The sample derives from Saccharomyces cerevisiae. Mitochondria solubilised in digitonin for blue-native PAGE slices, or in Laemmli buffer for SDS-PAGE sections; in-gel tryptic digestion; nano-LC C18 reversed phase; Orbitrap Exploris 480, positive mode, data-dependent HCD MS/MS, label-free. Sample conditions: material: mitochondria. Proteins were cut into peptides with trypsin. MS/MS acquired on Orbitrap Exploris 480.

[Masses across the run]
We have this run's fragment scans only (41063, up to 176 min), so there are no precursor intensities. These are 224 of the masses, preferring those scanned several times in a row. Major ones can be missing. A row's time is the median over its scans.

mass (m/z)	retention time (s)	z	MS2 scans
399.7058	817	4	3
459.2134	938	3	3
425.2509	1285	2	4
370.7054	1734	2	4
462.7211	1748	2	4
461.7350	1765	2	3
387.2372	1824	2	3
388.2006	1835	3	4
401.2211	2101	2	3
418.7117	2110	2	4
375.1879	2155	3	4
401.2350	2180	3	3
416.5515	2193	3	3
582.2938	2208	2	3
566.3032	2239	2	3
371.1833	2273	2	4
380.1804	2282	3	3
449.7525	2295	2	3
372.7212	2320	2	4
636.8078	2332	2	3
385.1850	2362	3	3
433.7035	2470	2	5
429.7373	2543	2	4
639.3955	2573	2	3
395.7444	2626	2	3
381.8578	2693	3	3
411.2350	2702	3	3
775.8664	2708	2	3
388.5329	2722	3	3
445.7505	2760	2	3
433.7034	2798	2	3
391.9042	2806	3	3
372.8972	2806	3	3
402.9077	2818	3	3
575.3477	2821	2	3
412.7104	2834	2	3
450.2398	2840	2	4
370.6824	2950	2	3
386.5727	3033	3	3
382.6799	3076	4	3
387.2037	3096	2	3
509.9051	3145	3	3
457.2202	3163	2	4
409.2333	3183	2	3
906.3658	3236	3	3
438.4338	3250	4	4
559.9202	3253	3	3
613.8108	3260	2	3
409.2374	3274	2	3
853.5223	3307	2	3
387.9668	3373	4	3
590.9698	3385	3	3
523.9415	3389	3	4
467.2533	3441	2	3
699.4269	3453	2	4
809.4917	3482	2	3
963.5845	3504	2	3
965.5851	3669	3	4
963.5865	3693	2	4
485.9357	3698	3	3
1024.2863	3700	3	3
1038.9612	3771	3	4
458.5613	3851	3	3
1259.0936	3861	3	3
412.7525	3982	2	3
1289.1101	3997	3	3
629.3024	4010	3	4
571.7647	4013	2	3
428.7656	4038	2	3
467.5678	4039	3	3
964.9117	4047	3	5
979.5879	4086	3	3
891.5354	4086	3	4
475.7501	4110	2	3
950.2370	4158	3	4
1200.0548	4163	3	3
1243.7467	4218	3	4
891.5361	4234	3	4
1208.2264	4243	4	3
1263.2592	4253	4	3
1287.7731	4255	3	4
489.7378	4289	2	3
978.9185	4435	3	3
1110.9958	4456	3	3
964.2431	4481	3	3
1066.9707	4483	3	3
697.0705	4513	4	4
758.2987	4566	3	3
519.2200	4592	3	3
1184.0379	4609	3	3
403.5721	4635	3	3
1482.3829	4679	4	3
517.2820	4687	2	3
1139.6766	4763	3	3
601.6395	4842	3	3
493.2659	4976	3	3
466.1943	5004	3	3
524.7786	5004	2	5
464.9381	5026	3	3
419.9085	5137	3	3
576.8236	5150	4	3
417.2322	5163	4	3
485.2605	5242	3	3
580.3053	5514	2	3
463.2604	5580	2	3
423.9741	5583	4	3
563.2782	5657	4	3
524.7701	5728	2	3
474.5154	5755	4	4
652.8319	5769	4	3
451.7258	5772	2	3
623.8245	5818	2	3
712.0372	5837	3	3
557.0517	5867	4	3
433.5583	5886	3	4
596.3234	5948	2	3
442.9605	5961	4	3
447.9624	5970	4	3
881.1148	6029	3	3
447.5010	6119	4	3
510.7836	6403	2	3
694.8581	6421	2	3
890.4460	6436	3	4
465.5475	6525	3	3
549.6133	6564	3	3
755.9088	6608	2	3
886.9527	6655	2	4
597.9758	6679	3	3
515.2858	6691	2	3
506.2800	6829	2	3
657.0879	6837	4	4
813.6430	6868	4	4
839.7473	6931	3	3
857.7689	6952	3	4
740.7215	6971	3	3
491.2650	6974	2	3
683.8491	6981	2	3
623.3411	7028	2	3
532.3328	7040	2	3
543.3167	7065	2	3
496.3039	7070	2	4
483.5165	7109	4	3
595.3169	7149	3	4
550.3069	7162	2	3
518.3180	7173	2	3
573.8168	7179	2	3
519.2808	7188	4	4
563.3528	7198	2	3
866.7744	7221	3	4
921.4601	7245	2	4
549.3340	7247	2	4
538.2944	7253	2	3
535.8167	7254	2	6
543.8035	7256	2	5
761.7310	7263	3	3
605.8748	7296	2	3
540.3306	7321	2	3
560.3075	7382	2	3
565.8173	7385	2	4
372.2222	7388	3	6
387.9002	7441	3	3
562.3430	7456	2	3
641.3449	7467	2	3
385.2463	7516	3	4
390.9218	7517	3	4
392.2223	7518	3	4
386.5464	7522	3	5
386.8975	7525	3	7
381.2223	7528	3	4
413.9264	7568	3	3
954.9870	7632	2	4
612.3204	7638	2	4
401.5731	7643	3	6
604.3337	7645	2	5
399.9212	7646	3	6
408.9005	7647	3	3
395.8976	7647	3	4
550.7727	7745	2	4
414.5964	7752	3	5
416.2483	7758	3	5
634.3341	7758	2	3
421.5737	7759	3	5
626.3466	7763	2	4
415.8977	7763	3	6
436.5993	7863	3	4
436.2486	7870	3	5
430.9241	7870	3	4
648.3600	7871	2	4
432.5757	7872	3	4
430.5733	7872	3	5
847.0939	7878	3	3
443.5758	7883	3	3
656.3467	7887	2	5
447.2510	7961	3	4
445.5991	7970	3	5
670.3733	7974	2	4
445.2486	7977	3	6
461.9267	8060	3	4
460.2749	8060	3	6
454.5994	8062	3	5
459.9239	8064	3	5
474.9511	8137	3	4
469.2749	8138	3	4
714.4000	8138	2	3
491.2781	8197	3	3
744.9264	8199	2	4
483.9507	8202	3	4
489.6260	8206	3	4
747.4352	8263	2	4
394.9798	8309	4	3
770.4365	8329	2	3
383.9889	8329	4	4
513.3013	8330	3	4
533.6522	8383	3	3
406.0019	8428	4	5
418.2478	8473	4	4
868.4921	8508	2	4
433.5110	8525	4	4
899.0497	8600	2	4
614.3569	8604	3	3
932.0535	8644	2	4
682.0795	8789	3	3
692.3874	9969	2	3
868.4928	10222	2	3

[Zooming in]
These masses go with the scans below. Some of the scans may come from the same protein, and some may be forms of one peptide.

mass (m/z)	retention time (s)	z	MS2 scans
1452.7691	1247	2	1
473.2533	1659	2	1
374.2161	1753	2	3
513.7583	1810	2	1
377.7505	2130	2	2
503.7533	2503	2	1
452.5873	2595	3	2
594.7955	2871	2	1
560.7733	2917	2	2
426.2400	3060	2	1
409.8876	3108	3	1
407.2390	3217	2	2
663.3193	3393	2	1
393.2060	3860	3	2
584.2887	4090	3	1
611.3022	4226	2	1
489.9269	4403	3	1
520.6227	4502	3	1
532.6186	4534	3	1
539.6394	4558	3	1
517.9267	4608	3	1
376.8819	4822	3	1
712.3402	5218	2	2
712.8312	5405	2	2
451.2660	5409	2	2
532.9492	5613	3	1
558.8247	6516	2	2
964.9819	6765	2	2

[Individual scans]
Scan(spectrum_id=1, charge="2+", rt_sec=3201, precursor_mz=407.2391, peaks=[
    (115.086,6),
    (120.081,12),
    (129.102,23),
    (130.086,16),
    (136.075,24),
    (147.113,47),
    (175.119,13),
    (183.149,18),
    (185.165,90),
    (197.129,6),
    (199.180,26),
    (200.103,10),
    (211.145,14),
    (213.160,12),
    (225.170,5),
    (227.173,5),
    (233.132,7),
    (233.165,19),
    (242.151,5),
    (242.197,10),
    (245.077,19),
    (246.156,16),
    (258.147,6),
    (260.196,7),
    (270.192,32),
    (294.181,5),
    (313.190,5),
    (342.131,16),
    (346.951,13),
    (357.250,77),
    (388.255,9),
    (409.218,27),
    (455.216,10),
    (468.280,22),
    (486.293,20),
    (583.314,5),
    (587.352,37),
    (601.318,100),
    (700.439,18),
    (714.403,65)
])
Identified fragments:
m/z 147.11: y1+
m/z 260.20: y2+
m/z 357.25: y3+
m/z 486.29: y4+
m/z 601.32: y5+
m/z 714.40: y6+
m/z 213.16: b2+
m/z 129.10: y1-H2O+
m/z 130.09: y1-NH3+
m/z 468.28: y4-H2O+
m/z 583.31: y5-H2O+
m/z 185.17: a2+
m/z 183.15: int PI-CO
m/z 211.15: int PI
m/z 245.08: int DE
m/z 342.13: int DEP
m/z 455.22: int IDEP
Leading candidate: VIDEPIK
Chance of being right: 0.99
Close rivals: n/a

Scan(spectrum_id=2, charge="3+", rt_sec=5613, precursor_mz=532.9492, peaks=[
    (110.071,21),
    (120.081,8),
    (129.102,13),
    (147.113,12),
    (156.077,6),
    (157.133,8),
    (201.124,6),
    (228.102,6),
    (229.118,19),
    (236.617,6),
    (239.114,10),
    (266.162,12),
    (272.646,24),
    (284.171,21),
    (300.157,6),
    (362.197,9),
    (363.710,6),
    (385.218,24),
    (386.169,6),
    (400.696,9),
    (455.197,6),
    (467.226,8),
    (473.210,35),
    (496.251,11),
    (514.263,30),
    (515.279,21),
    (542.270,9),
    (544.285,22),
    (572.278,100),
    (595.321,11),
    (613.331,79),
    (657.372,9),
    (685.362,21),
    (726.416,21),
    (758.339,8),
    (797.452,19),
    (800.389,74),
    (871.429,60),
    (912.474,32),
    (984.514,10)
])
Identified fragments:
m/z 147.11: y1+
m/z 284.17: y2+
m/z 385.22: y3+
m/z 514.26: y4+
m/z 613.33: y5+
m/z 726.42: y6+
m/z 363.71: y6++
m/z 797.45: y7+
m/z 912.47: y8+
m/z 473.21: b4+
m/z 572.28: b5+
m/z 685.36: b6+
m/z 800.39: b7+
m/z 400.70: b7++
m/z 871.43: b8+
m/z 984.51: b9+
m/z 129.10: y1-H2O+
m/z 266.16: y2-H2O+
m/z 496.25: y4-H2O+
m/z 595.32: y5-H2O+
m/z 455.20: b4-H2O+
m/z 228.10: b4-H2O++
m/z 544.29: a5+
m/z 657.37: a6+
m/z 201.12: int ID-CO
m/z 229.12: int ID
m/z 239.11: int TH
m/z 300.16: int IDA
m/z 467.23: int VETH
m/z 110.07: immonium H
Leading candidate: DRNSVIDAIVETHK
Chance of being right: 0.99
Close rivals: n/a

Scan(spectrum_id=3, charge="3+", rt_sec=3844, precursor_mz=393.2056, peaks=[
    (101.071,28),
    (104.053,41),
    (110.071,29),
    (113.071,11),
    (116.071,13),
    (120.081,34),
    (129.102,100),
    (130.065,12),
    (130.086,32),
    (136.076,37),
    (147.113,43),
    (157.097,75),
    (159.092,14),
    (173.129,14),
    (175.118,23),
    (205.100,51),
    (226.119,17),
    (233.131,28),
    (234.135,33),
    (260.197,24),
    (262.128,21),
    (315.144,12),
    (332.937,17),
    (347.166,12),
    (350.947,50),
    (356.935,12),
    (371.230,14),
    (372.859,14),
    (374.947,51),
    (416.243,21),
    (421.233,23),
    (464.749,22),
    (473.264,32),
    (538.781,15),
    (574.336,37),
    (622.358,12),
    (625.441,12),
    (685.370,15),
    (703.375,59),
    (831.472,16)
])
Identified fragments:
m/z 147.11: y1+
m/z 260.20: y2+
m/z 574.34: y4+
m/z 703.38: y5+
m/z 831.47: y6+
m/z 416.24: y6++
m/z 473.26: y7++
m/z 538.78: y8++
m/z 129.10: y1-H2O+
m/z 130.09: y1-NH3+
m/z 371.23: y3-NH3+
m/z 685.37: y5-H2O+
m/z 464.75: y7-NH3++
m/z 205.10: a2+
m/z 101.07: immonium Q
m/z 104.05: immonium M
m/z 159.09: immonium W
Leading candidate: TMNKEWQLK
Chance of being right: 0.99
Close rivals: n/a

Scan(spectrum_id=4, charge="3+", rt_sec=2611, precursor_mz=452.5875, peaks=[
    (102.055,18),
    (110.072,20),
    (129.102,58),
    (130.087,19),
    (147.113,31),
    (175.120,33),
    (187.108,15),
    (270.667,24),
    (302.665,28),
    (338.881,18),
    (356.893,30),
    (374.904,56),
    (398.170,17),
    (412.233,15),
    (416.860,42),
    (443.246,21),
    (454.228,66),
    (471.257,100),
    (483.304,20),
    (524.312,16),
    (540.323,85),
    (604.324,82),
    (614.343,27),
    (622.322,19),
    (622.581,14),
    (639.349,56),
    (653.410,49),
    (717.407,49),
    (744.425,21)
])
Identified fragments:
m/z 147.11: y1+
m/z 604.32: y5+
m/z 302.67: y5++
m/z 717.41: y6+
m/z 471.26: b4+
m/z 639.35: b6+
m/z 129.10: y1-H2O+
m/z 130.09: y1-NH3+
m/z 483.30: y4-CH4SO+
m/z 540.32: y5-CH4SO+
m/z 270.67: y5-CH4SO++
m/z 653.41: y6-CH4SO+
m/z 454.23: b4-NH3+
m/z 622.32: b6-NH3+
Leading candidate: KLDNPAIGPM[Oxidation]RK
Chance of being right: 0.90
Close rivals: n/a

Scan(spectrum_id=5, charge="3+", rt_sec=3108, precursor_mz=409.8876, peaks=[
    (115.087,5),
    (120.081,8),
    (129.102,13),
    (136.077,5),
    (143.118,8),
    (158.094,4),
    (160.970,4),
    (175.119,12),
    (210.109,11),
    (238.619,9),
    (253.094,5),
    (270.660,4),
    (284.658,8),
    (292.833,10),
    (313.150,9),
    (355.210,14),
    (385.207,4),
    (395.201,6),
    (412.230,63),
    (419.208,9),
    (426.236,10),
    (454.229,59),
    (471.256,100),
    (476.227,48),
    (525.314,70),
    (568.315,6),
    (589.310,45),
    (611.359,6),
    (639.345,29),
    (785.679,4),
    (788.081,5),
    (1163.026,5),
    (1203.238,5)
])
Relative to scan 4, the neutral mass is about 128.10 Da lighter. The peaks in common include that scan's b4+ and b6+. Moved by the same mass, divided by the ion's charge: that scan's y5+ to 476.23 (y4+ here), y5++ to 238.62 (y4++ here), y6+ to 589.31 (y5+ here).
Identified fragments:
m/z 175.12: y1+
m/z 419.21: y3+
m/z 210.11: y3++
m/z 476.23: y4+
m/z 238.62: y4++
m/z 589.31: y5+
m/z 471.26: b4+
m/z 568.32: b5+
m/z 284.66: b5++
m/z 639.35: b6+
m/z 158.09: y1-NH3+
m/z 355.21: y3-CH4SO+
m/z 412.23: y4-CH4SO+
m/z 525.31: y5-CH4SO+
m/z 454.23: b4-NH3+
Leading candidate: KLDNPAIGPM[Oxidation]R
Chance of being right: 0.99
Close rivals: n/a

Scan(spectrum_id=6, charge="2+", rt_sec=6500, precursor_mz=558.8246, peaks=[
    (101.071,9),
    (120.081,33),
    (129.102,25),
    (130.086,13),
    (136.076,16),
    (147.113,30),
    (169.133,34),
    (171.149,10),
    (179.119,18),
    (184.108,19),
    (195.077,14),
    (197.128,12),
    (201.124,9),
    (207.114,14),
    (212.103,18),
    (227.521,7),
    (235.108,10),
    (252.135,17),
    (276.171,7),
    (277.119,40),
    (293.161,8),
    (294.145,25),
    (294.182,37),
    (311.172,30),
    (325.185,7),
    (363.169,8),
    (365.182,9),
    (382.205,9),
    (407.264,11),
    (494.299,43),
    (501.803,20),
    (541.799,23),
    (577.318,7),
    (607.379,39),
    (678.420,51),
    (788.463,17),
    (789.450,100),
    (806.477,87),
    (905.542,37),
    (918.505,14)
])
Identified fragments:
m/z 147.11: y1+
m/z 294.18: y2+
m/z 407.26: y3+
m/z 494.30: y4+
m/z 607.38: y5+
m/z 678.42: y6+
m/z 806.48: y7+
m/z 905.54: y8+
m/z 501.80: y9++
m/z 212.10: b2+
m/z 311.17: b3+
m/z 129.10: y1-H2O+
m/z 130.09: y1-NH3+
m/z 276.17: y2-H2O+
m/z 788.46: y7-H2O+
m/z 789.45: y7-NH3+
m/z 195.08: b2-NH3+
m/z 293.16: b3-H2O+
m/z 294.15: b3-NH3+
m/z 184.11: a2+
m/z 169.13: int PV-CO
m/z 197.13: int PV
m/z 201.12: int IS
m/z 325.19: int PVQ
m/z 101.07: immonium Q
m/z 120.08: immonium F
Leading candidate: NPVQAISLFK
Chance of being right: 0.99
Close rivals: n/a

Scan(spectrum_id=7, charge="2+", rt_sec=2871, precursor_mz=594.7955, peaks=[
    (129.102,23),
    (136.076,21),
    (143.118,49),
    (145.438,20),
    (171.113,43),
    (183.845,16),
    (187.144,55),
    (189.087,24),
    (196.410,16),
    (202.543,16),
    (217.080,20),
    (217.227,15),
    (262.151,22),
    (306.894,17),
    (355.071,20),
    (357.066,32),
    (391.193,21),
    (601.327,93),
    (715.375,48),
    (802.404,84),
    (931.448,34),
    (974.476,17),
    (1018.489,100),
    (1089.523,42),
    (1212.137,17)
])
Identified fragments:
m/z 262.15: y2+
m/z 391.19: y3+
m/z 601.33: y5+
m/z 715.38: y6+
m/z 802.40: y7+
m/z 931.45: y8+
m/z 1018.49: y9+
m/z 1089.52: y10+
m/z 171.11: b2+
m/z 143.12: a2+
Leading candidate: VASESNPIESR
Chance of being right: 0.99
Close rivals: n/a

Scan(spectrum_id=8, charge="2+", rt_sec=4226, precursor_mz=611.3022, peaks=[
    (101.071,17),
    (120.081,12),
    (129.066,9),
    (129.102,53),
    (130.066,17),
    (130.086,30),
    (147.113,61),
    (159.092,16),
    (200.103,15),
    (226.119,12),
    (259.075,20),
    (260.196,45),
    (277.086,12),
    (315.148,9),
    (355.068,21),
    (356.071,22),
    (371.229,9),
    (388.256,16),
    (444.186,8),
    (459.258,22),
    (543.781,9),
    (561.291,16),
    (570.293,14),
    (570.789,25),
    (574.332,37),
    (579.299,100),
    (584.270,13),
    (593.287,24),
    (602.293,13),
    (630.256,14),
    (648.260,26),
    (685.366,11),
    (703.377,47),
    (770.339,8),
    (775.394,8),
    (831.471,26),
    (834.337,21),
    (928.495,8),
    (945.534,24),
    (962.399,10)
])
Compared with scan 3, the neutral mass is about 43.99 Da heavier. The peaks in common include scan 3's y1+, y2+, y4+, y5+ and y6+.
Identified fragments:
m/z 147.11: y1+
m/z 260.20: y2+
m/z 388.26: y3+
m/z 574.33: y4+
m/z 703.38: y5+
m/z 831.47: y6+
m/z 277.09: b2+
m/z 648.26: b5+
m/z 834.34: b6+
m/z 962.40: b7+
m/z 129.10: y1-H2O+
m/z 130.09: y1-NH3+
m/z 371.23: y3-NH3+
m/z 685.37: y5-H2O+
m/z 928.50: y7-NH3+
m/z 259.08: b2-H2O+
m/z 584.27: b5-CH4SO+
m/z 630.26: b5-H2O+
m/z 579.30: p-CH4SO++
m/z 602.29: p-H2O++
m/z 444.19: int EWQ
m/z 101.07: immonium Q
m/z 159.09: immonium W
Leading candidate: [Formyl]-TM[Oxidation]NKEWQLK
Chance of being right: 0.90
Close rivals: n/a

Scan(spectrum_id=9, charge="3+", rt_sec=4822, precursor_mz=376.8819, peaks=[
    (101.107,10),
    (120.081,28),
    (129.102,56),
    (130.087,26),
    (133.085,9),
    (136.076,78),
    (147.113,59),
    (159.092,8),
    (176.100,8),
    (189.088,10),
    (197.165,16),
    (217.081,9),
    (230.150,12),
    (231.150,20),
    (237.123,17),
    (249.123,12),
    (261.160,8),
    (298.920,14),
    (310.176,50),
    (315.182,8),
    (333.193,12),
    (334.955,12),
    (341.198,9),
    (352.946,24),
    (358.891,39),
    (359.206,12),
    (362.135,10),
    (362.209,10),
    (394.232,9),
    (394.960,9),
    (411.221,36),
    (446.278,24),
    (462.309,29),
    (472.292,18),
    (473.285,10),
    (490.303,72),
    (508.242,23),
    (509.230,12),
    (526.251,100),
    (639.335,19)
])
Identified fragments:
m/z 147.11: y1+
m/z 310.18: y2+
m/z 411.22: y3+
m/z 526.25: y4+
m/z 639.34: y5+
m/z 230.15: b2+
m/z 490.30: b4+
m/z 129.10: y1-H2O+
m/z 130.09: y1-NH3+
m/z 508.24: y4-H2O+
m/z 359.21: b3-H2O+
m/z 472.29: b4-H2O+
m/z 101.11: a1+
m/z 462.31: a4+
m/z 189.09: int DT-CO
m/z 217.08: int DT
m/z 249.12: int TF
m/z 261.16: int FL
m/z 362.21: int TFL
m/z 120.08: immonium F
m/z 136.08: immonium Y
Leading candidate: KTFLIDTYK
Chance of being right: 0.99
Close rivals: n/a

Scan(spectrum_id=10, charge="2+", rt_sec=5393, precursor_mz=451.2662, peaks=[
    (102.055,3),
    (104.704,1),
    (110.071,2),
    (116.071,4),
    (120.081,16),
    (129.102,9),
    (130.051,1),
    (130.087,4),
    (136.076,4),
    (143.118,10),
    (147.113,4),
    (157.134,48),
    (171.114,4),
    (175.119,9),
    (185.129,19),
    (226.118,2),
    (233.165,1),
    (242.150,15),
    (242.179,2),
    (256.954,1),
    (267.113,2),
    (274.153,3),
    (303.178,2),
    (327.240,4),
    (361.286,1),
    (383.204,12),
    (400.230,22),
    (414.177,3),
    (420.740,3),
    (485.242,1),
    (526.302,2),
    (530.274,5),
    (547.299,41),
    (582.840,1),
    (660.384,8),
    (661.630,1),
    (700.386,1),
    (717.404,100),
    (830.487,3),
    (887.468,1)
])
Identified fragments:
m/z 175.12: y1+
m/z 303.18: y2+
m/z 400.23: y3+
m/z 547.30: y4+
m/z 274.15: y4++
m/z 660.38: y5+
m/z 717.40: y6+
m/z 830.49: y7+
m/z 185.13: b2+
m/z 242.15: b3+
m/z 383.20: y3-NH3+
m/z 530.27: y4-NH3+
m/z 157.13: a2+
m/z 143.12: int LG-CO
m/z 171.11: int LG
m/z 226.12: int PQ
m/z 120.08: immonium F
Leading candidate: ALGIFPQR
Chance of being right: 0.99
Close rivals: n/a

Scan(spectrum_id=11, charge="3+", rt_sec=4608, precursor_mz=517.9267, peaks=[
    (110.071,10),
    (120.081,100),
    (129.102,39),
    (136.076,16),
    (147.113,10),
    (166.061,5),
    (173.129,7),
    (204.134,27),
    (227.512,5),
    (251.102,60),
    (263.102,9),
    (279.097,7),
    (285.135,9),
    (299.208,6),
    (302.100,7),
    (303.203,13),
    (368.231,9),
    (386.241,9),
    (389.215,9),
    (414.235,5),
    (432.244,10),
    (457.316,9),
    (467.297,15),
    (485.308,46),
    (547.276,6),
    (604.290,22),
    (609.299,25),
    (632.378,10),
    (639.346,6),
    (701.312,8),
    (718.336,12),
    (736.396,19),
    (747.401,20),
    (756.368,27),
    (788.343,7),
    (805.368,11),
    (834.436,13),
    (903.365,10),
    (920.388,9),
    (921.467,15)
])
Identified fragments:
m/z 147.11: y1+
m/z 204.13: y2+
m/z 303.20: y3+
m/z 432.24: y4+
m/z 547.28: y5+
m/z 604.29: y6+
m/z 718.34: y7+
m/z 805.37: y8+
m/z 920.39: y9+
m/z 299.21: b3+
m/z 386.24: b4+
m/z 485.31: b5+
m/z 632.38: b6+
m/z 747.40: b7+
m/z 834.44: b8+
m/z 129.10: y1-H2O+
m/z 414.24: y4-H2O+
m/z 701.31: y7-NH3+
m/z 788.34: y8-NH3+
m/z 903.37: y9-NH3+
m/z 368.23: b4-H2O+
m/z 467.30: b5-H2O+
m/z 457.32: a5+
m/z 263.10: int FD
m/z 302.10: int GDE
m/z 120.08: immonium F
Leading candidate: KGISVFDSNGDEVGK
Chance of being right: 0.99
Close rivals: n/a

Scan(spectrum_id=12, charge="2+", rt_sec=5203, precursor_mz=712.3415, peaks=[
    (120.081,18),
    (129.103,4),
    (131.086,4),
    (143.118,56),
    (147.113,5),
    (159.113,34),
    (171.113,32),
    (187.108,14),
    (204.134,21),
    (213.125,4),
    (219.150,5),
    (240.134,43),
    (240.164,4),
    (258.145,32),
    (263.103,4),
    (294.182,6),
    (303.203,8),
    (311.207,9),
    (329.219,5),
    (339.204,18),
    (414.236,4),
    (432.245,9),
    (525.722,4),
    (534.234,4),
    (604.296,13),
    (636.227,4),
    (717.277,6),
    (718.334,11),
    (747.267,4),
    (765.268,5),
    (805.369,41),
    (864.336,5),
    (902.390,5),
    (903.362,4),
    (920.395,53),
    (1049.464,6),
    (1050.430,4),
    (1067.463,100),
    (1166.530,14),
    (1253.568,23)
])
Relative to scan 11, this peptide measures about 128.09 Da lighter. The peaks in common include that scan's y1+, y2+, y3+, y4+, y6+, y7+, y8+ and y9+. Shifted by that mass: scan 11's b3+ to 171.11 (b2+ here), b4+ to 258.15 (b3+ here).
Identified fragments:
m/z 147.11: y1+
m/z 204.13: y2+
m/z 303.20: y3+
m/z 432.25: y4+
m/z 604.30: y6+
m/z 718.33: y7+
m/z 805.37: y8+
m/z 920.40: y9+
m/z 1067.46: y10+
m/z 534.23: y10++
m/z 1166.53: y11+
m/z 1253.57: y12+
m/z 171.11: b2+
m/z 258.15: b3+
m/z 129.10: y1-H2O+
m/z 187.11: y2-NH3+
m/z 414.24: y4-H2O+
m/z 902.39: y9-H2O+
m/z 903.36: y9-NH3+
m/z 1050.43: y10-NH3+
m/z 525.72: y10-NH3++
m/z 240.13: b3-H2O+
m/z 339.20: b4-H2O+
m/z 143.12: a2+
m/z 263.10: int FD
m/z 120.08: immonium F
Leading candidate: GISVFDSNGDEVGK
Chance of being right: 0.99
Close rivals: n/a

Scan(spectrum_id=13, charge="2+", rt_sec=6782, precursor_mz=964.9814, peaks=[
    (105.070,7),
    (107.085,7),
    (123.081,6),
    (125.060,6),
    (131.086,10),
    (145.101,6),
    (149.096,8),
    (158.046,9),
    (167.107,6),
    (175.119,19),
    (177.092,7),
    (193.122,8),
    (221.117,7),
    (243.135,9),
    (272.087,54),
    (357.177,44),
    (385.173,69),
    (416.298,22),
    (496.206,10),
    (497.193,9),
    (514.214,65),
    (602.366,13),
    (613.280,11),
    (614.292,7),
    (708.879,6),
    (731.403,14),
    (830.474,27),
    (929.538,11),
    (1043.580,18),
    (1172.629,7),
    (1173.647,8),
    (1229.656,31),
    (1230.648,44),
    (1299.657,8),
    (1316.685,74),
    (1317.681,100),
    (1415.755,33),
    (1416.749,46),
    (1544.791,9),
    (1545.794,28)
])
Identified fragments: nothing assigned
Leading candidate: unassigned

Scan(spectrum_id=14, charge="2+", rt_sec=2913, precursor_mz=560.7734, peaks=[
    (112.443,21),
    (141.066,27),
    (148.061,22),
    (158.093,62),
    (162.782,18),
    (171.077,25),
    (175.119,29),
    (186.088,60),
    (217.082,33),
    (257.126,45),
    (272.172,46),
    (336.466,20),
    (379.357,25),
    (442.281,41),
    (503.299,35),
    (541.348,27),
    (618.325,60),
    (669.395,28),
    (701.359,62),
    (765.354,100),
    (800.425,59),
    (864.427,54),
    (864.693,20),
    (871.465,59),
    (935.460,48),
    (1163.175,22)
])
Identified fragments:
m/z 175.12: y1+
m/z 503.30: y4+
m/z 618.33: y5+
m/z 765.35: y6+
m/z 864.43: y7+
m/z 935.46: y8+
m/z 186.09: b2+
m/z 257.13: b3+
m/z 701.36: y6-CH4SO+
m/z 800.43: y7-CH4SO+
m/z 871.47: y8-CH4SO+
m/z 158.09: a2+
Leading candidate: NAAVM[Oxidation]DLQSR
Chance of being right: 0.99
Close rivals: n/a

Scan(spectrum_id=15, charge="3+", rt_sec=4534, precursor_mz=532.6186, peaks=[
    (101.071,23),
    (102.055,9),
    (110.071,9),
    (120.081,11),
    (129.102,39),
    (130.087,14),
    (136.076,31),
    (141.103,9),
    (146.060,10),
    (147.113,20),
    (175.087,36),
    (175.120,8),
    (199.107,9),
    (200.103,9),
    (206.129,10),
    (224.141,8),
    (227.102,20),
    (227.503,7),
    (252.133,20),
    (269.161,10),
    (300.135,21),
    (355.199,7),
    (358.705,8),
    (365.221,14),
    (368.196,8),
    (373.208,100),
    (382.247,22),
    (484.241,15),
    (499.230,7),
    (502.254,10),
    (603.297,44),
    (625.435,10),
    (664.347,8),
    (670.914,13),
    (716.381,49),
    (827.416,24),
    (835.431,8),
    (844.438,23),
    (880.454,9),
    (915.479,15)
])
Identified fragments:
m/z 147.11: y1+
m/z 373.21: y3+
m/z 502.25: y4+
m/z 603.30: y5+
m/z 716.38: y6+
m/z 844.44: y7+
m/z 915.48: y8+
m/z 880.45: b7+
m/z 129.10: y1-H2O+
m/z 130.09: y1-NH3+
m/z 355.20: y3-H2O+
m/z 484.24: y4-H2O+
m/z 827.42: y7-NH3+
m/z 664.35: b5-NH3+
m/z 368.20: b6-NH3++
m/z 101.07: a1+
m/z 199.11: int EP-CO
m/z 200.10: int AQ
m/z 227.10: int EP
m/z 102.06: immonium E
Leading candidate: QK[Formyl]LPWAQLTEPEK
Chance of being right: 0.50
Close rivals: [Formyl]-QKLPWAQLTEPEK (0.20)
Positional isomers that this scan does not fully resolve.

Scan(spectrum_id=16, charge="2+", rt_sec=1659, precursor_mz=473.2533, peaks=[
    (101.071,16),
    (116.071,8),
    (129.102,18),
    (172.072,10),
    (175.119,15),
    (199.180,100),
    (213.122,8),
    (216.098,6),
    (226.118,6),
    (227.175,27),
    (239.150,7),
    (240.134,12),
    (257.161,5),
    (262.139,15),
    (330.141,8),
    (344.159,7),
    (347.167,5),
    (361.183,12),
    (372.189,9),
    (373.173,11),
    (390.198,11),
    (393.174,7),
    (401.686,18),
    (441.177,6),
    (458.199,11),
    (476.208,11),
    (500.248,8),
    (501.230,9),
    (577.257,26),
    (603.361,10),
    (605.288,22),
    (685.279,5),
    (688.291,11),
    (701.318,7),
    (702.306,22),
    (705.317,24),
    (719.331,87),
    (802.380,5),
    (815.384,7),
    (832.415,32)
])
Identified fragments:
m/z 262.14: y2+
m/z 390.20: y3+
m/z 605.29: y5+
m/z 719.33: y6+
m/z 832.42: y7+
m/z 227.18: b2+
m/z 372.19: y3-H2O+
m/z 373.17: y3-NH3+
m/z 500.25: y4-H2O+
m/z 501.23: y4-NH3+
m/z 701.32: y6-H2O+
m/z 702.31: y6-NH3+
m/z 815.38: y7-NH3+
m/z 199.18: a2+
m/z 216.10: int SQ
m/z 257.16: int QK
m/z 330.14: int NSQ
m/z 344.16: int SQQ
m/z 458.20: int NSQQ
m/z 101.07: immonium Q
Leading candidate: LLNSQQKD
Chance of being right: 0.99
Close rivals: n/a

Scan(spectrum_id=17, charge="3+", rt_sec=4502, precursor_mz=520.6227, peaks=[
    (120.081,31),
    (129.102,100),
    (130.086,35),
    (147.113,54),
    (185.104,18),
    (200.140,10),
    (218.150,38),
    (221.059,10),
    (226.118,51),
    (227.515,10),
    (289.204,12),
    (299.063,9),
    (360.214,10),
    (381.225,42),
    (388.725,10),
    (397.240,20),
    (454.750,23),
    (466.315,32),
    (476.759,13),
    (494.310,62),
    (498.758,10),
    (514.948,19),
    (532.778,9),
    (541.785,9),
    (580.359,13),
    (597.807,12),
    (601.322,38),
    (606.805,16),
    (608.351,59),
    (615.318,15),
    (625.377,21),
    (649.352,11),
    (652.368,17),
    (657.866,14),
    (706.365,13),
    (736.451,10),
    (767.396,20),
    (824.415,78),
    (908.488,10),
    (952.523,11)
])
Identified fragments:
m/z 147.11: y1+
m/z 218.15: y2+
m/z 652.37: y6+
m/z 767.40: y7+
m/z 824.42: y8+
m/z 476.76: y9++
m/z 185.10: b1+
m/z 381.23: b3+
m/z 494.31: b4+
m/z 608.35: b5+
m/z 736.45: b6+
m/z 397.24: b7++
m/z 908.49: b8+
m/z 454.75: b8++
m/z 541.79: b10++
m/z 615.32: b11++
m/z 129.10: y1-H2O+
m/z 130.09: y1-NH3+
m/z 200.14: y2-H2O+
m/z 360.21: b6-NH3++
m/z 388.73: b7-NH3++
m/z 532.78: b10-H2O++
m/z 606.81: b11-NH3++
m/z 466.32: a4+
m/z 580.36: a5+
m/z 514.95: p-NH3+++
m/z 120.08: immonium F
Leading candidate: [Formyl]-RPVLNKGDSSFIAK
Chance of being right: 0.85
Close rivals: n/a

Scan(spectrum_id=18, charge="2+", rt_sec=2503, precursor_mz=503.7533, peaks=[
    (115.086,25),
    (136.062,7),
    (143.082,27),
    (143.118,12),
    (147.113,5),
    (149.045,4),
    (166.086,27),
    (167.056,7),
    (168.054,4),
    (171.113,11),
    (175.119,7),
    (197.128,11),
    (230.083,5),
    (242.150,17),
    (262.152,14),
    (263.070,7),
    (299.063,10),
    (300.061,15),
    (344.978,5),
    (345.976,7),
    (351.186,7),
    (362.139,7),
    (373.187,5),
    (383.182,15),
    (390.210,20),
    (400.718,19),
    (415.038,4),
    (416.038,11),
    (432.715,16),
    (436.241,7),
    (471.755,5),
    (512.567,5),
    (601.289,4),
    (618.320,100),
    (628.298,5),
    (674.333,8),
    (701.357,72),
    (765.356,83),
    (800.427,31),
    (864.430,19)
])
Compared with scan 14, the neutral mass is about 114.04 Da lighter. Recurring here: that scan's y1+, y5+, y6+ and y7+. Shifted by that mass: scan 14's b3+ to 143.08 (b2+ here).
Identified fragments:
m/z 175.12: y1+
m/z 262.15: y2+
m/z 390.21: y3+
m/z 618.32: y5+
m/z 765.36: y6+
m/z 383.18: y6++
m/z 864.43: y7+
m/z 432.72: y7++
m/z 143.08: b2+
m/z 242.15: b3+
m/z 373.19: y3-NH3+
m/z 601.29: y5-NH3+
m/z 701.36: y6-CH4SO+
m/z 351.19: y6-CH4SO++
m/z 800.43: y7-CH4SO+
m/z 400.72: y7-CH4SO++
m/z 115.09: a2+
m/z 471.76: p-CH4SO++
m/z 143.12: int AV-CO
m/z 171.11: int AV
m/z 263.07: int M[Oxidation]D
m/z 362.14: int VM[Oxidation]D
Leading candidate: AAVM[Oxidation]DLQSR
Chance of being right: 0.99
Close rivals: n/a

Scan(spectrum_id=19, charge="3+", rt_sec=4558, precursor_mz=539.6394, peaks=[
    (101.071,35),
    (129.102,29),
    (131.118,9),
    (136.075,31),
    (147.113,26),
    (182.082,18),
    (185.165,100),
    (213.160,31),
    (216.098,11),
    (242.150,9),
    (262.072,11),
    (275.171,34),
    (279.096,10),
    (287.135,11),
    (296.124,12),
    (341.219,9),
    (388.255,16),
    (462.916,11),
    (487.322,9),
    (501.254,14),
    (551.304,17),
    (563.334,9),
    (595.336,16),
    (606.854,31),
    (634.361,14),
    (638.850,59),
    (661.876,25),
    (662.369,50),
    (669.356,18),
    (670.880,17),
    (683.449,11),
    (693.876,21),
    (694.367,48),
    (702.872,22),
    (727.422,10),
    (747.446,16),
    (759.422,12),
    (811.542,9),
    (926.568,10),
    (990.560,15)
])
Identified fragments:
m/z 147.11: y1+
m/z 275.17: y3+
m/z 388.26: y4+
m/z 487.32: y5+
m/z 634.36: y6+
m/z 747.45: y7+
m/z 990.56: y9+
m/z 595.34: y11++
m/z 638.85: y12++
m/z 702.87: y13++
m/z 759.42: y14++
m/z 213.16: b2+
m/z 341.22: b3+
m/z 129.10: y1-H2O+
m/z 683.45: y7-CH4SO+
m/z 811.54: y8-CH4SO+
m/z 926.57: y9-CH4SO+
m/z 551.30: y10-NH3++
m/z 563.33: y11-CH4SO++
m/z 606.85: y12-CH4SO++
m/z 670.88: y13-CH4SO++
m/z 693.88: y13-H2O++
m/z 694.37: y13-NH3++
m/z 727.42: y14-CH4SO++
m/z 185.17: a2+
m/z 216.10: int QS
m/z 242.15: int LQ
m/z 287.14: int QSA
m/z 101.07: immonium Q
Leading candidate: VLQSAQDKLM[Oxidation]VIGAK
Chance of being right: 0.99
Close rivals: n/a

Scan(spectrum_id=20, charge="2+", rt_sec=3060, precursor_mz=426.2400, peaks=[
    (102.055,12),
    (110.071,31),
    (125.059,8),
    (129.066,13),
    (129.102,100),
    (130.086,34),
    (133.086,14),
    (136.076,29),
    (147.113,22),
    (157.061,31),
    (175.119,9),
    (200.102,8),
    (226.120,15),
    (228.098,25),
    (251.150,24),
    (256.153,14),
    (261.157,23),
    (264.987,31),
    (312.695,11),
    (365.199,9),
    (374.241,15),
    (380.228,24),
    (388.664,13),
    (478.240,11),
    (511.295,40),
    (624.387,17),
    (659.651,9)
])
Identified fragments:
m/z 147.11: y1+
m/z 261.16: y2+
m/z 374.24: y3+
m/z 511.30: y4+
m/z 256.15: y4++
m/z 624.39: y5+
m/z 312.70: y5++
m/z 157.06: b1+
m/z 228.10: b2+
m/z 478.24: b4+
m/z 129.10: y1-H2O+
m/z 130.09: y1-NH3+
m/z 129.07: a1+
m/z 200.10: a2+
m/z 251.15: int IH
m/z 110.07: immonium H
Leading candidate: [Formyl]-QAIHLNK
Chance of being right: 0.90
Close rivals: n/a

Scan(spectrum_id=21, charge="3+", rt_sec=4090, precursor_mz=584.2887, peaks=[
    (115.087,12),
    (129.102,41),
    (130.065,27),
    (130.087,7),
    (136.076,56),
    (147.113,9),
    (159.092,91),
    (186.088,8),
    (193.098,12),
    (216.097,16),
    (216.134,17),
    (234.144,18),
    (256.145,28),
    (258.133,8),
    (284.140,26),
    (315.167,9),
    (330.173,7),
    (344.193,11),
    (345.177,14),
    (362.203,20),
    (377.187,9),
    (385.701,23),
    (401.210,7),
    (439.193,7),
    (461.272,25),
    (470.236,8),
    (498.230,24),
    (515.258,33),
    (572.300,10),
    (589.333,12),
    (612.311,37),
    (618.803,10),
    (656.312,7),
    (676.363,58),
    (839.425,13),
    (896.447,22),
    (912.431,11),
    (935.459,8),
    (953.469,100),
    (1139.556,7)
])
Identified fragments:
m/z 147.11: y1+
m/z 234.14: y2+
m/z 362.20: y3+
m/z 461.27: y4+
m/z 589.33: y5+
m/z 676.36: y6+
m/z 839.43: y7+
m/z 896.45: y8+
m/z 953.47: y9+
m/z 1139.56: y10+
m/z 618.80: y11++
m/z 216.13: b2+
m/z 330.17: b3+
m/z 401.21: b4+
m/z 515.26: b5+
m/z 258.13: b5++
m/z 612.31: b6+
m/z 912.43: b9+
m/z 129.10: y1-H2O+
m/z 130.09: y1-NH3+
m/z 344.19: y3-H2O+
m/z 345.18: y3-NH3+
m/z 572.30: y5-NH3+
m/z 935.46: y9-H2O+
m/z 498.23: b5-NH3+
m/z 186.09: int NA
m/z 216.10: int SQ
m/z 256.15: int PW-CO
m/z 284.14: int PW
m/z 315.17: int SQV
m/z 136.08: immonium Y
m/z 159.09: immonium W
Leading candidate: SKNANPWGGYSQVQSK
Chance of being right: 0.99
Close rivals: n/a

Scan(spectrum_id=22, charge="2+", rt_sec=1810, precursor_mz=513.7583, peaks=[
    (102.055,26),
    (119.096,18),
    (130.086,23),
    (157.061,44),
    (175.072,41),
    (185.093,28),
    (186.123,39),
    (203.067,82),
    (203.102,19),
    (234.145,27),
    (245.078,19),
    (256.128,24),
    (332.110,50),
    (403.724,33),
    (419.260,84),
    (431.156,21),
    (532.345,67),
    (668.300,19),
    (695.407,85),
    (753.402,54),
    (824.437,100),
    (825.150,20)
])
Identified fragments:
m/z 234.15: y2+
m/z 419.26: y3+
m/z 532.35: y4+
m/z 695.41: y5+
m/z 203.07: b2+
m/z 332.11: b3+
m/z 130.09: y1-NH3+
m/z 403.72: y6-H2O++
m/z 175.07: a2+
m/z 245.08: int DE
m/z 102.06: immonium E
Leading candidate: SDEYLK[Carbamidomethyl]SK
Chance of being right: 0.90
Close rivals: n/a

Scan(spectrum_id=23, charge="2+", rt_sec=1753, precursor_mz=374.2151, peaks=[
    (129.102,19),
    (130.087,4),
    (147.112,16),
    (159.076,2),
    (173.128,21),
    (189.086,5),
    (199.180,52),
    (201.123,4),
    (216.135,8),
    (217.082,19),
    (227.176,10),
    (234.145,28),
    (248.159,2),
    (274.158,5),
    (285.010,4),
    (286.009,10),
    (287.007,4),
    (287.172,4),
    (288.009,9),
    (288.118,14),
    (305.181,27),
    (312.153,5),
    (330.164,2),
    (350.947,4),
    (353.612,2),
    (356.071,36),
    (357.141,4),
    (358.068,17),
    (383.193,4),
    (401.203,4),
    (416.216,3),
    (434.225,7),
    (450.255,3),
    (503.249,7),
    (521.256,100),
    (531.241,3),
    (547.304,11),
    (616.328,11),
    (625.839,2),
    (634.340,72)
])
Identified fragments:
m/z 147.11: y1+
m/z 234.15: y2+
m/z 305.18: y3+
m/z 434.23: y4+
m/z 521.26: y5+
m/z 634.34: y6+
m/z 227.18: b2+
m/z 129.10: y1-H2O+
m/z 130.09: y1-NH3+
m/z 216.14: y2-H2O+
m/z 287.17: y3-H2O+
m/z 416.22: y4-H2O+
m/z 503.25: y5-H2O+
m/z 616.33: y6-H2O+
m/z 199.18: a2+
m/z 159.08: int AS
m/z 173.13: int LS-CO
m/z 189.09: int SE-CO
m/z 201.12: int LS
m/z 217.08: int SE
m/z 288.12: int SEA
m/z 312.15: int LSE-H2O
m/z 330.16: int LSE
m/z 401.20: int LSEA
Leading candidate: ILSEASK
Chance of being right: 0.99
Close rivals: n/a

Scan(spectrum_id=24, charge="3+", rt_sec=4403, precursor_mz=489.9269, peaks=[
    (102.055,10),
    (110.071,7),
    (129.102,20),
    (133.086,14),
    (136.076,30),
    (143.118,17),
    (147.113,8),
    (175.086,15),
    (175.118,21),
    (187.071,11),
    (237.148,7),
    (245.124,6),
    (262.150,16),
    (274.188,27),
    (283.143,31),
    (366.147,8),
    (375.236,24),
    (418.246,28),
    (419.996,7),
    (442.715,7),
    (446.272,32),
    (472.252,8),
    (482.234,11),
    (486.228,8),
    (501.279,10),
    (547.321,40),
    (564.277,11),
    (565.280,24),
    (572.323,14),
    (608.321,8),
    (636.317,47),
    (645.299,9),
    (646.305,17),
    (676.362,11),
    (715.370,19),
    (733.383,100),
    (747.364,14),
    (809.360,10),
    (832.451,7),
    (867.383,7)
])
Identified fragments:
m/z 175.12: y1+
m/z 262.15: y2+
m/z 375.24: y3+
m/z 446.27: y4+
m/z 547.32: y5+
m/z 676.36: y6+
m/z 733.38: y7+
m/z 832.45: y8+
m/z 418.25: b4+
m/z 565.28: b5+
m/z 283.14: b5++
m/z 636.32: b6+
m/z 245.12: y2-NH3+
m/z 715.37: y7-H2O+
m/z 501.28: b5-CH4SO+
m/z 572.32: b6-CH4SO+
m/z 608.32: a6+
m/z 187.07: int GE
m/z 366.15: int AFM[Oxidation]
m/z 102.06: immonium E
Leading candidate: KAAFM[Oxidation]AVGETALSR
Chance of being right: 0.99
Close rivals: n/a

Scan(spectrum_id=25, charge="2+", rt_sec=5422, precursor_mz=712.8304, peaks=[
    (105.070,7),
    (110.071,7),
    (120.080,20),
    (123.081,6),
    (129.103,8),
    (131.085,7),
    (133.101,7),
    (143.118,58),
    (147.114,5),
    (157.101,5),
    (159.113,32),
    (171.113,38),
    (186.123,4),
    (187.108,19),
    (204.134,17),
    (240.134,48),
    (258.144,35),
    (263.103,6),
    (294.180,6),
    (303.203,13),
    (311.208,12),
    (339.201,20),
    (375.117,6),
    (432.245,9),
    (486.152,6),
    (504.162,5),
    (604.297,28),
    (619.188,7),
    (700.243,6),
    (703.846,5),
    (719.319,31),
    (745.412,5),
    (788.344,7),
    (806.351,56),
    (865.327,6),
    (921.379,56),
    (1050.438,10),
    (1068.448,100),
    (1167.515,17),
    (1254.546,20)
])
Compared with scan 12, this peptide measures about 0.98 Da heavier. Shared peaks include scan 12's b2+, b3+, y1+, y2+, y3+, y4+ and y6+. Shifted by that mass: that scan's y7+ to 719.32, y8+ to 806.35, y9+ to 921.38, y10+ to 1068.45, y11+ to 1167.52.
Identified fragments:
m/z 147.11: y1+
m/z 204.13: y2+
m/z 303.20: y3+
m/z 432.25: y4+
m/z 604.30: y6+
m/z 719.32: y7+
m/z 806.35: y8+
m/z 921.38: y9+
m/z 1068.45: y10+
m/z 1167.52: y11+
m/z 1254.55: y12+
m/z 171.11: b2+
m/z 258.14: b3+
m/z 129.10: y1-H2O+
m/z 186.12: y2-H2O+
m/z 187.11: y2-NH3+
m/z 788.34: y8-H2O+
m/z 1050.44: y10-H2O+
m/z 240.13: b3-H2O+
m/z 339.20: b4-H2O+
m/z 143.12: a2+
m/z 263.10: int FD
m/z 375.12: int DSN[Deamidated]G
m/z 120.08: immonium F
Leading candidate: GISVFDSN[Deamidated]GDEVGK
Chance of being right: 0.99
Close rivals: n/a

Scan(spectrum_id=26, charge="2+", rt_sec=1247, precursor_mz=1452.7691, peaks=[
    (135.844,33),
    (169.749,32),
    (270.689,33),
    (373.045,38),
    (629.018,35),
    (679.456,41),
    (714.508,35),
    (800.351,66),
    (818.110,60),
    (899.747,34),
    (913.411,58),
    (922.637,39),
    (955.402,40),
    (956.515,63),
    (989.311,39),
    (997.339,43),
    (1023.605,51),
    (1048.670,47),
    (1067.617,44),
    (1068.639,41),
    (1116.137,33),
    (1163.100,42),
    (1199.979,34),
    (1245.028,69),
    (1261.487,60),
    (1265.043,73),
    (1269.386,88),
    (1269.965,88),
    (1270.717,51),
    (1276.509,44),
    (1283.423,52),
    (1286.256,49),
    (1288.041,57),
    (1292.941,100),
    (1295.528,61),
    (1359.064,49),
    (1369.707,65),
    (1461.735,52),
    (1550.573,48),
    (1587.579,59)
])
Identified fragments:
m/z 1461.74: y12+
m/z 956.52: b9+
Leading candidate: LGLTLQ[Deamidated]SEILNIFTLDTPQC[Carbamidomethyl]IETRK
Chance of being right: 0.35
Close rivals: LGLTLQSEILN[Deamidated]IFTLDTPQC[Carbamidomethyl]IETRK (0.20); QRGQAFITMRTIDQASLAQISLNGER (0.10)

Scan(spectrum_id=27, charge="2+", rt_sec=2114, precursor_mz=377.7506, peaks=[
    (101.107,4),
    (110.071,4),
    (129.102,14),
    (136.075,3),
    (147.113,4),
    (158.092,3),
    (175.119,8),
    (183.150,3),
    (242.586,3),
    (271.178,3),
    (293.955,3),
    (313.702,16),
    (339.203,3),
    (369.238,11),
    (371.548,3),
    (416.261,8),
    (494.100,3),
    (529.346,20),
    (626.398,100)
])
Identified fragments:
m/z 175.12: y1+
m/z 626.40: y6+
m/z 313.70: y6++
m/z 158.09: y1-NH3+
m/z 101.11: a1+
m/z 369.24: p-NH3++
m/z 339.20: int LPGA
Leading candidate: KLLPGAR
Chance of being right: 0.55
Close rivals: n/a

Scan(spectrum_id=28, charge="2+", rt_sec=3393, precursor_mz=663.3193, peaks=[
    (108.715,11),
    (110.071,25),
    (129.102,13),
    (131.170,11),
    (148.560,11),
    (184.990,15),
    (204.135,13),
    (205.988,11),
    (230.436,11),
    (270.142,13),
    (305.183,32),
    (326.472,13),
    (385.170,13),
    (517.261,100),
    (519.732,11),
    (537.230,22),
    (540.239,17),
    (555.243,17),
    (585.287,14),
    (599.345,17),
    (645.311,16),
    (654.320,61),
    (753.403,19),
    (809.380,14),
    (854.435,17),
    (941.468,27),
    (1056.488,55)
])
Identified fragments:
m/z 204.14: y2+
m/z 305.18: y3+
m/z 517.26: y5+
m/z 654.32: y6+
m/z 753.40: y7+
m/z 854.44: y8+
m/z 941.47: y9+
m/z 1056.49: y10+
m/z 585.29: y11++
m/z 270.14: b2+
m/z 385.17: b3+
m/z 809.38: b7+
m/z 129.10: y1-H2O+
m/z 555.24: b5-H2O+
m/z 110.07: immonium H
Leading candidate: [Formyl]-QLDSTVHPDTGK
Chance of being right: 0.85
Close rivals: n/a

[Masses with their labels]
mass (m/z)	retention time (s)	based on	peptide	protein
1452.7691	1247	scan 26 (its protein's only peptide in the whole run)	LGLTLQ[Deamidated]SEILNIFTLDTPQC[Carbamidomethyl]IETRK (only a guess)	PEX15, if the peptide is right (rests on one peptide)
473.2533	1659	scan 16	LLNSQQKD	PET191
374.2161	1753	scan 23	ILSEASK	COX15 (or a close relative)
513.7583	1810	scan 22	SDEYLK[Carbamidomethyl]SK	COX5A (or a close relative)
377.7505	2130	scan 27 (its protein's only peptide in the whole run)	KLLPGAR (uncertain)	ERB1, if the peptide is right (rests on one peptide)
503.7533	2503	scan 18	AAVM[Oxidation]DLQSR	COX5A
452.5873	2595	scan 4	KLDNPAIGPM[Oxidation]RK	COX15
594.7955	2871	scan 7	VASESNPIESR	COX15
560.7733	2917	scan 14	NAAVM[Oxidation]DLQSR	COX5A
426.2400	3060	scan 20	[Formyl]-QAIHLNK	FSF1
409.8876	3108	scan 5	KLDNPAIGPM[Oxidation]R	COX15
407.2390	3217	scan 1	VIDEPIK	FAS1
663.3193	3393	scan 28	[Formyl]-QLDSTVHPDTGK	FSF1
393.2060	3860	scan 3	TMNKEWQLK	COX5A
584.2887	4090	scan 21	SKNANPWGGYSQVQSK	COX5A (or a close relative)
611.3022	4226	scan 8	[Formyl]-TM[Oxidation]NKEWQLK	COX5A
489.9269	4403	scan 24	KAAFM[Oxidation]AVGETALSR	FSF1
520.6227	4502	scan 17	[Formyl]-RPVLNKGDSSFIAK	COX5A
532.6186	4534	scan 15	QK[Formyl]LPWAQLTEPEK (only a guess)	COX5A, if the peptide is right
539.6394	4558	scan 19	VLQSAQDKLM[Oxidation]VIGAK	MRPL11
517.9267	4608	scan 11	KGISVFDSNGDEVGK	FSF1
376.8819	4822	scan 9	KTFLIDTYK	MRPL11
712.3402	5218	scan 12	GISVFDSNGDEVGK	FSF1
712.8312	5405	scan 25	GISVFDSN[Deamidated]GDEVGK	FSF1
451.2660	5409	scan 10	ALGIFPQR	FSF1
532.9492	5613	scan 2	DRNSVIDAIVETHK	ATP5
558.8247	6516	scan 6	NPVQAISLFK	COX15
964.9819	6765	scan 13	no label	-

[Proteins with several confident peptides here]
- Scans 3, 8, 14, 17, 18, 21 and 22: 6 peptides of Cytochrome c oxidase subunit 5A, mitochondrial (COX5A, P00424). These scans cover residues 28-37, 84-97 and 123-153 of its 153 residues. 2 of the peptides could also come from a close relative. Scan 15 may belong here too.
- Scans 4, 5, 6, 7 and 23: 5 peptides of Heme A synthase COX15 (COX15, P40086). These scans cover residues 69-79, 272-293 and 474-480 of its 486 residues. 1 of the peptides could also come from a close relative.
- Scans 9 and 19: 2 peptides of Large ribosomal subunit protein uL10m (MRPL11, P36521). These scans cover residues 50-58 and 156-170 of its 249 residues.
- Scans 10, 11, 12, 20, 24, 25 and 28: 6 peptides of Sideroflexin FSF1 (FSF1, Q12029). These scans cover residues 72-83, 208-222, 225-238 and 288-302 of its 327 residues.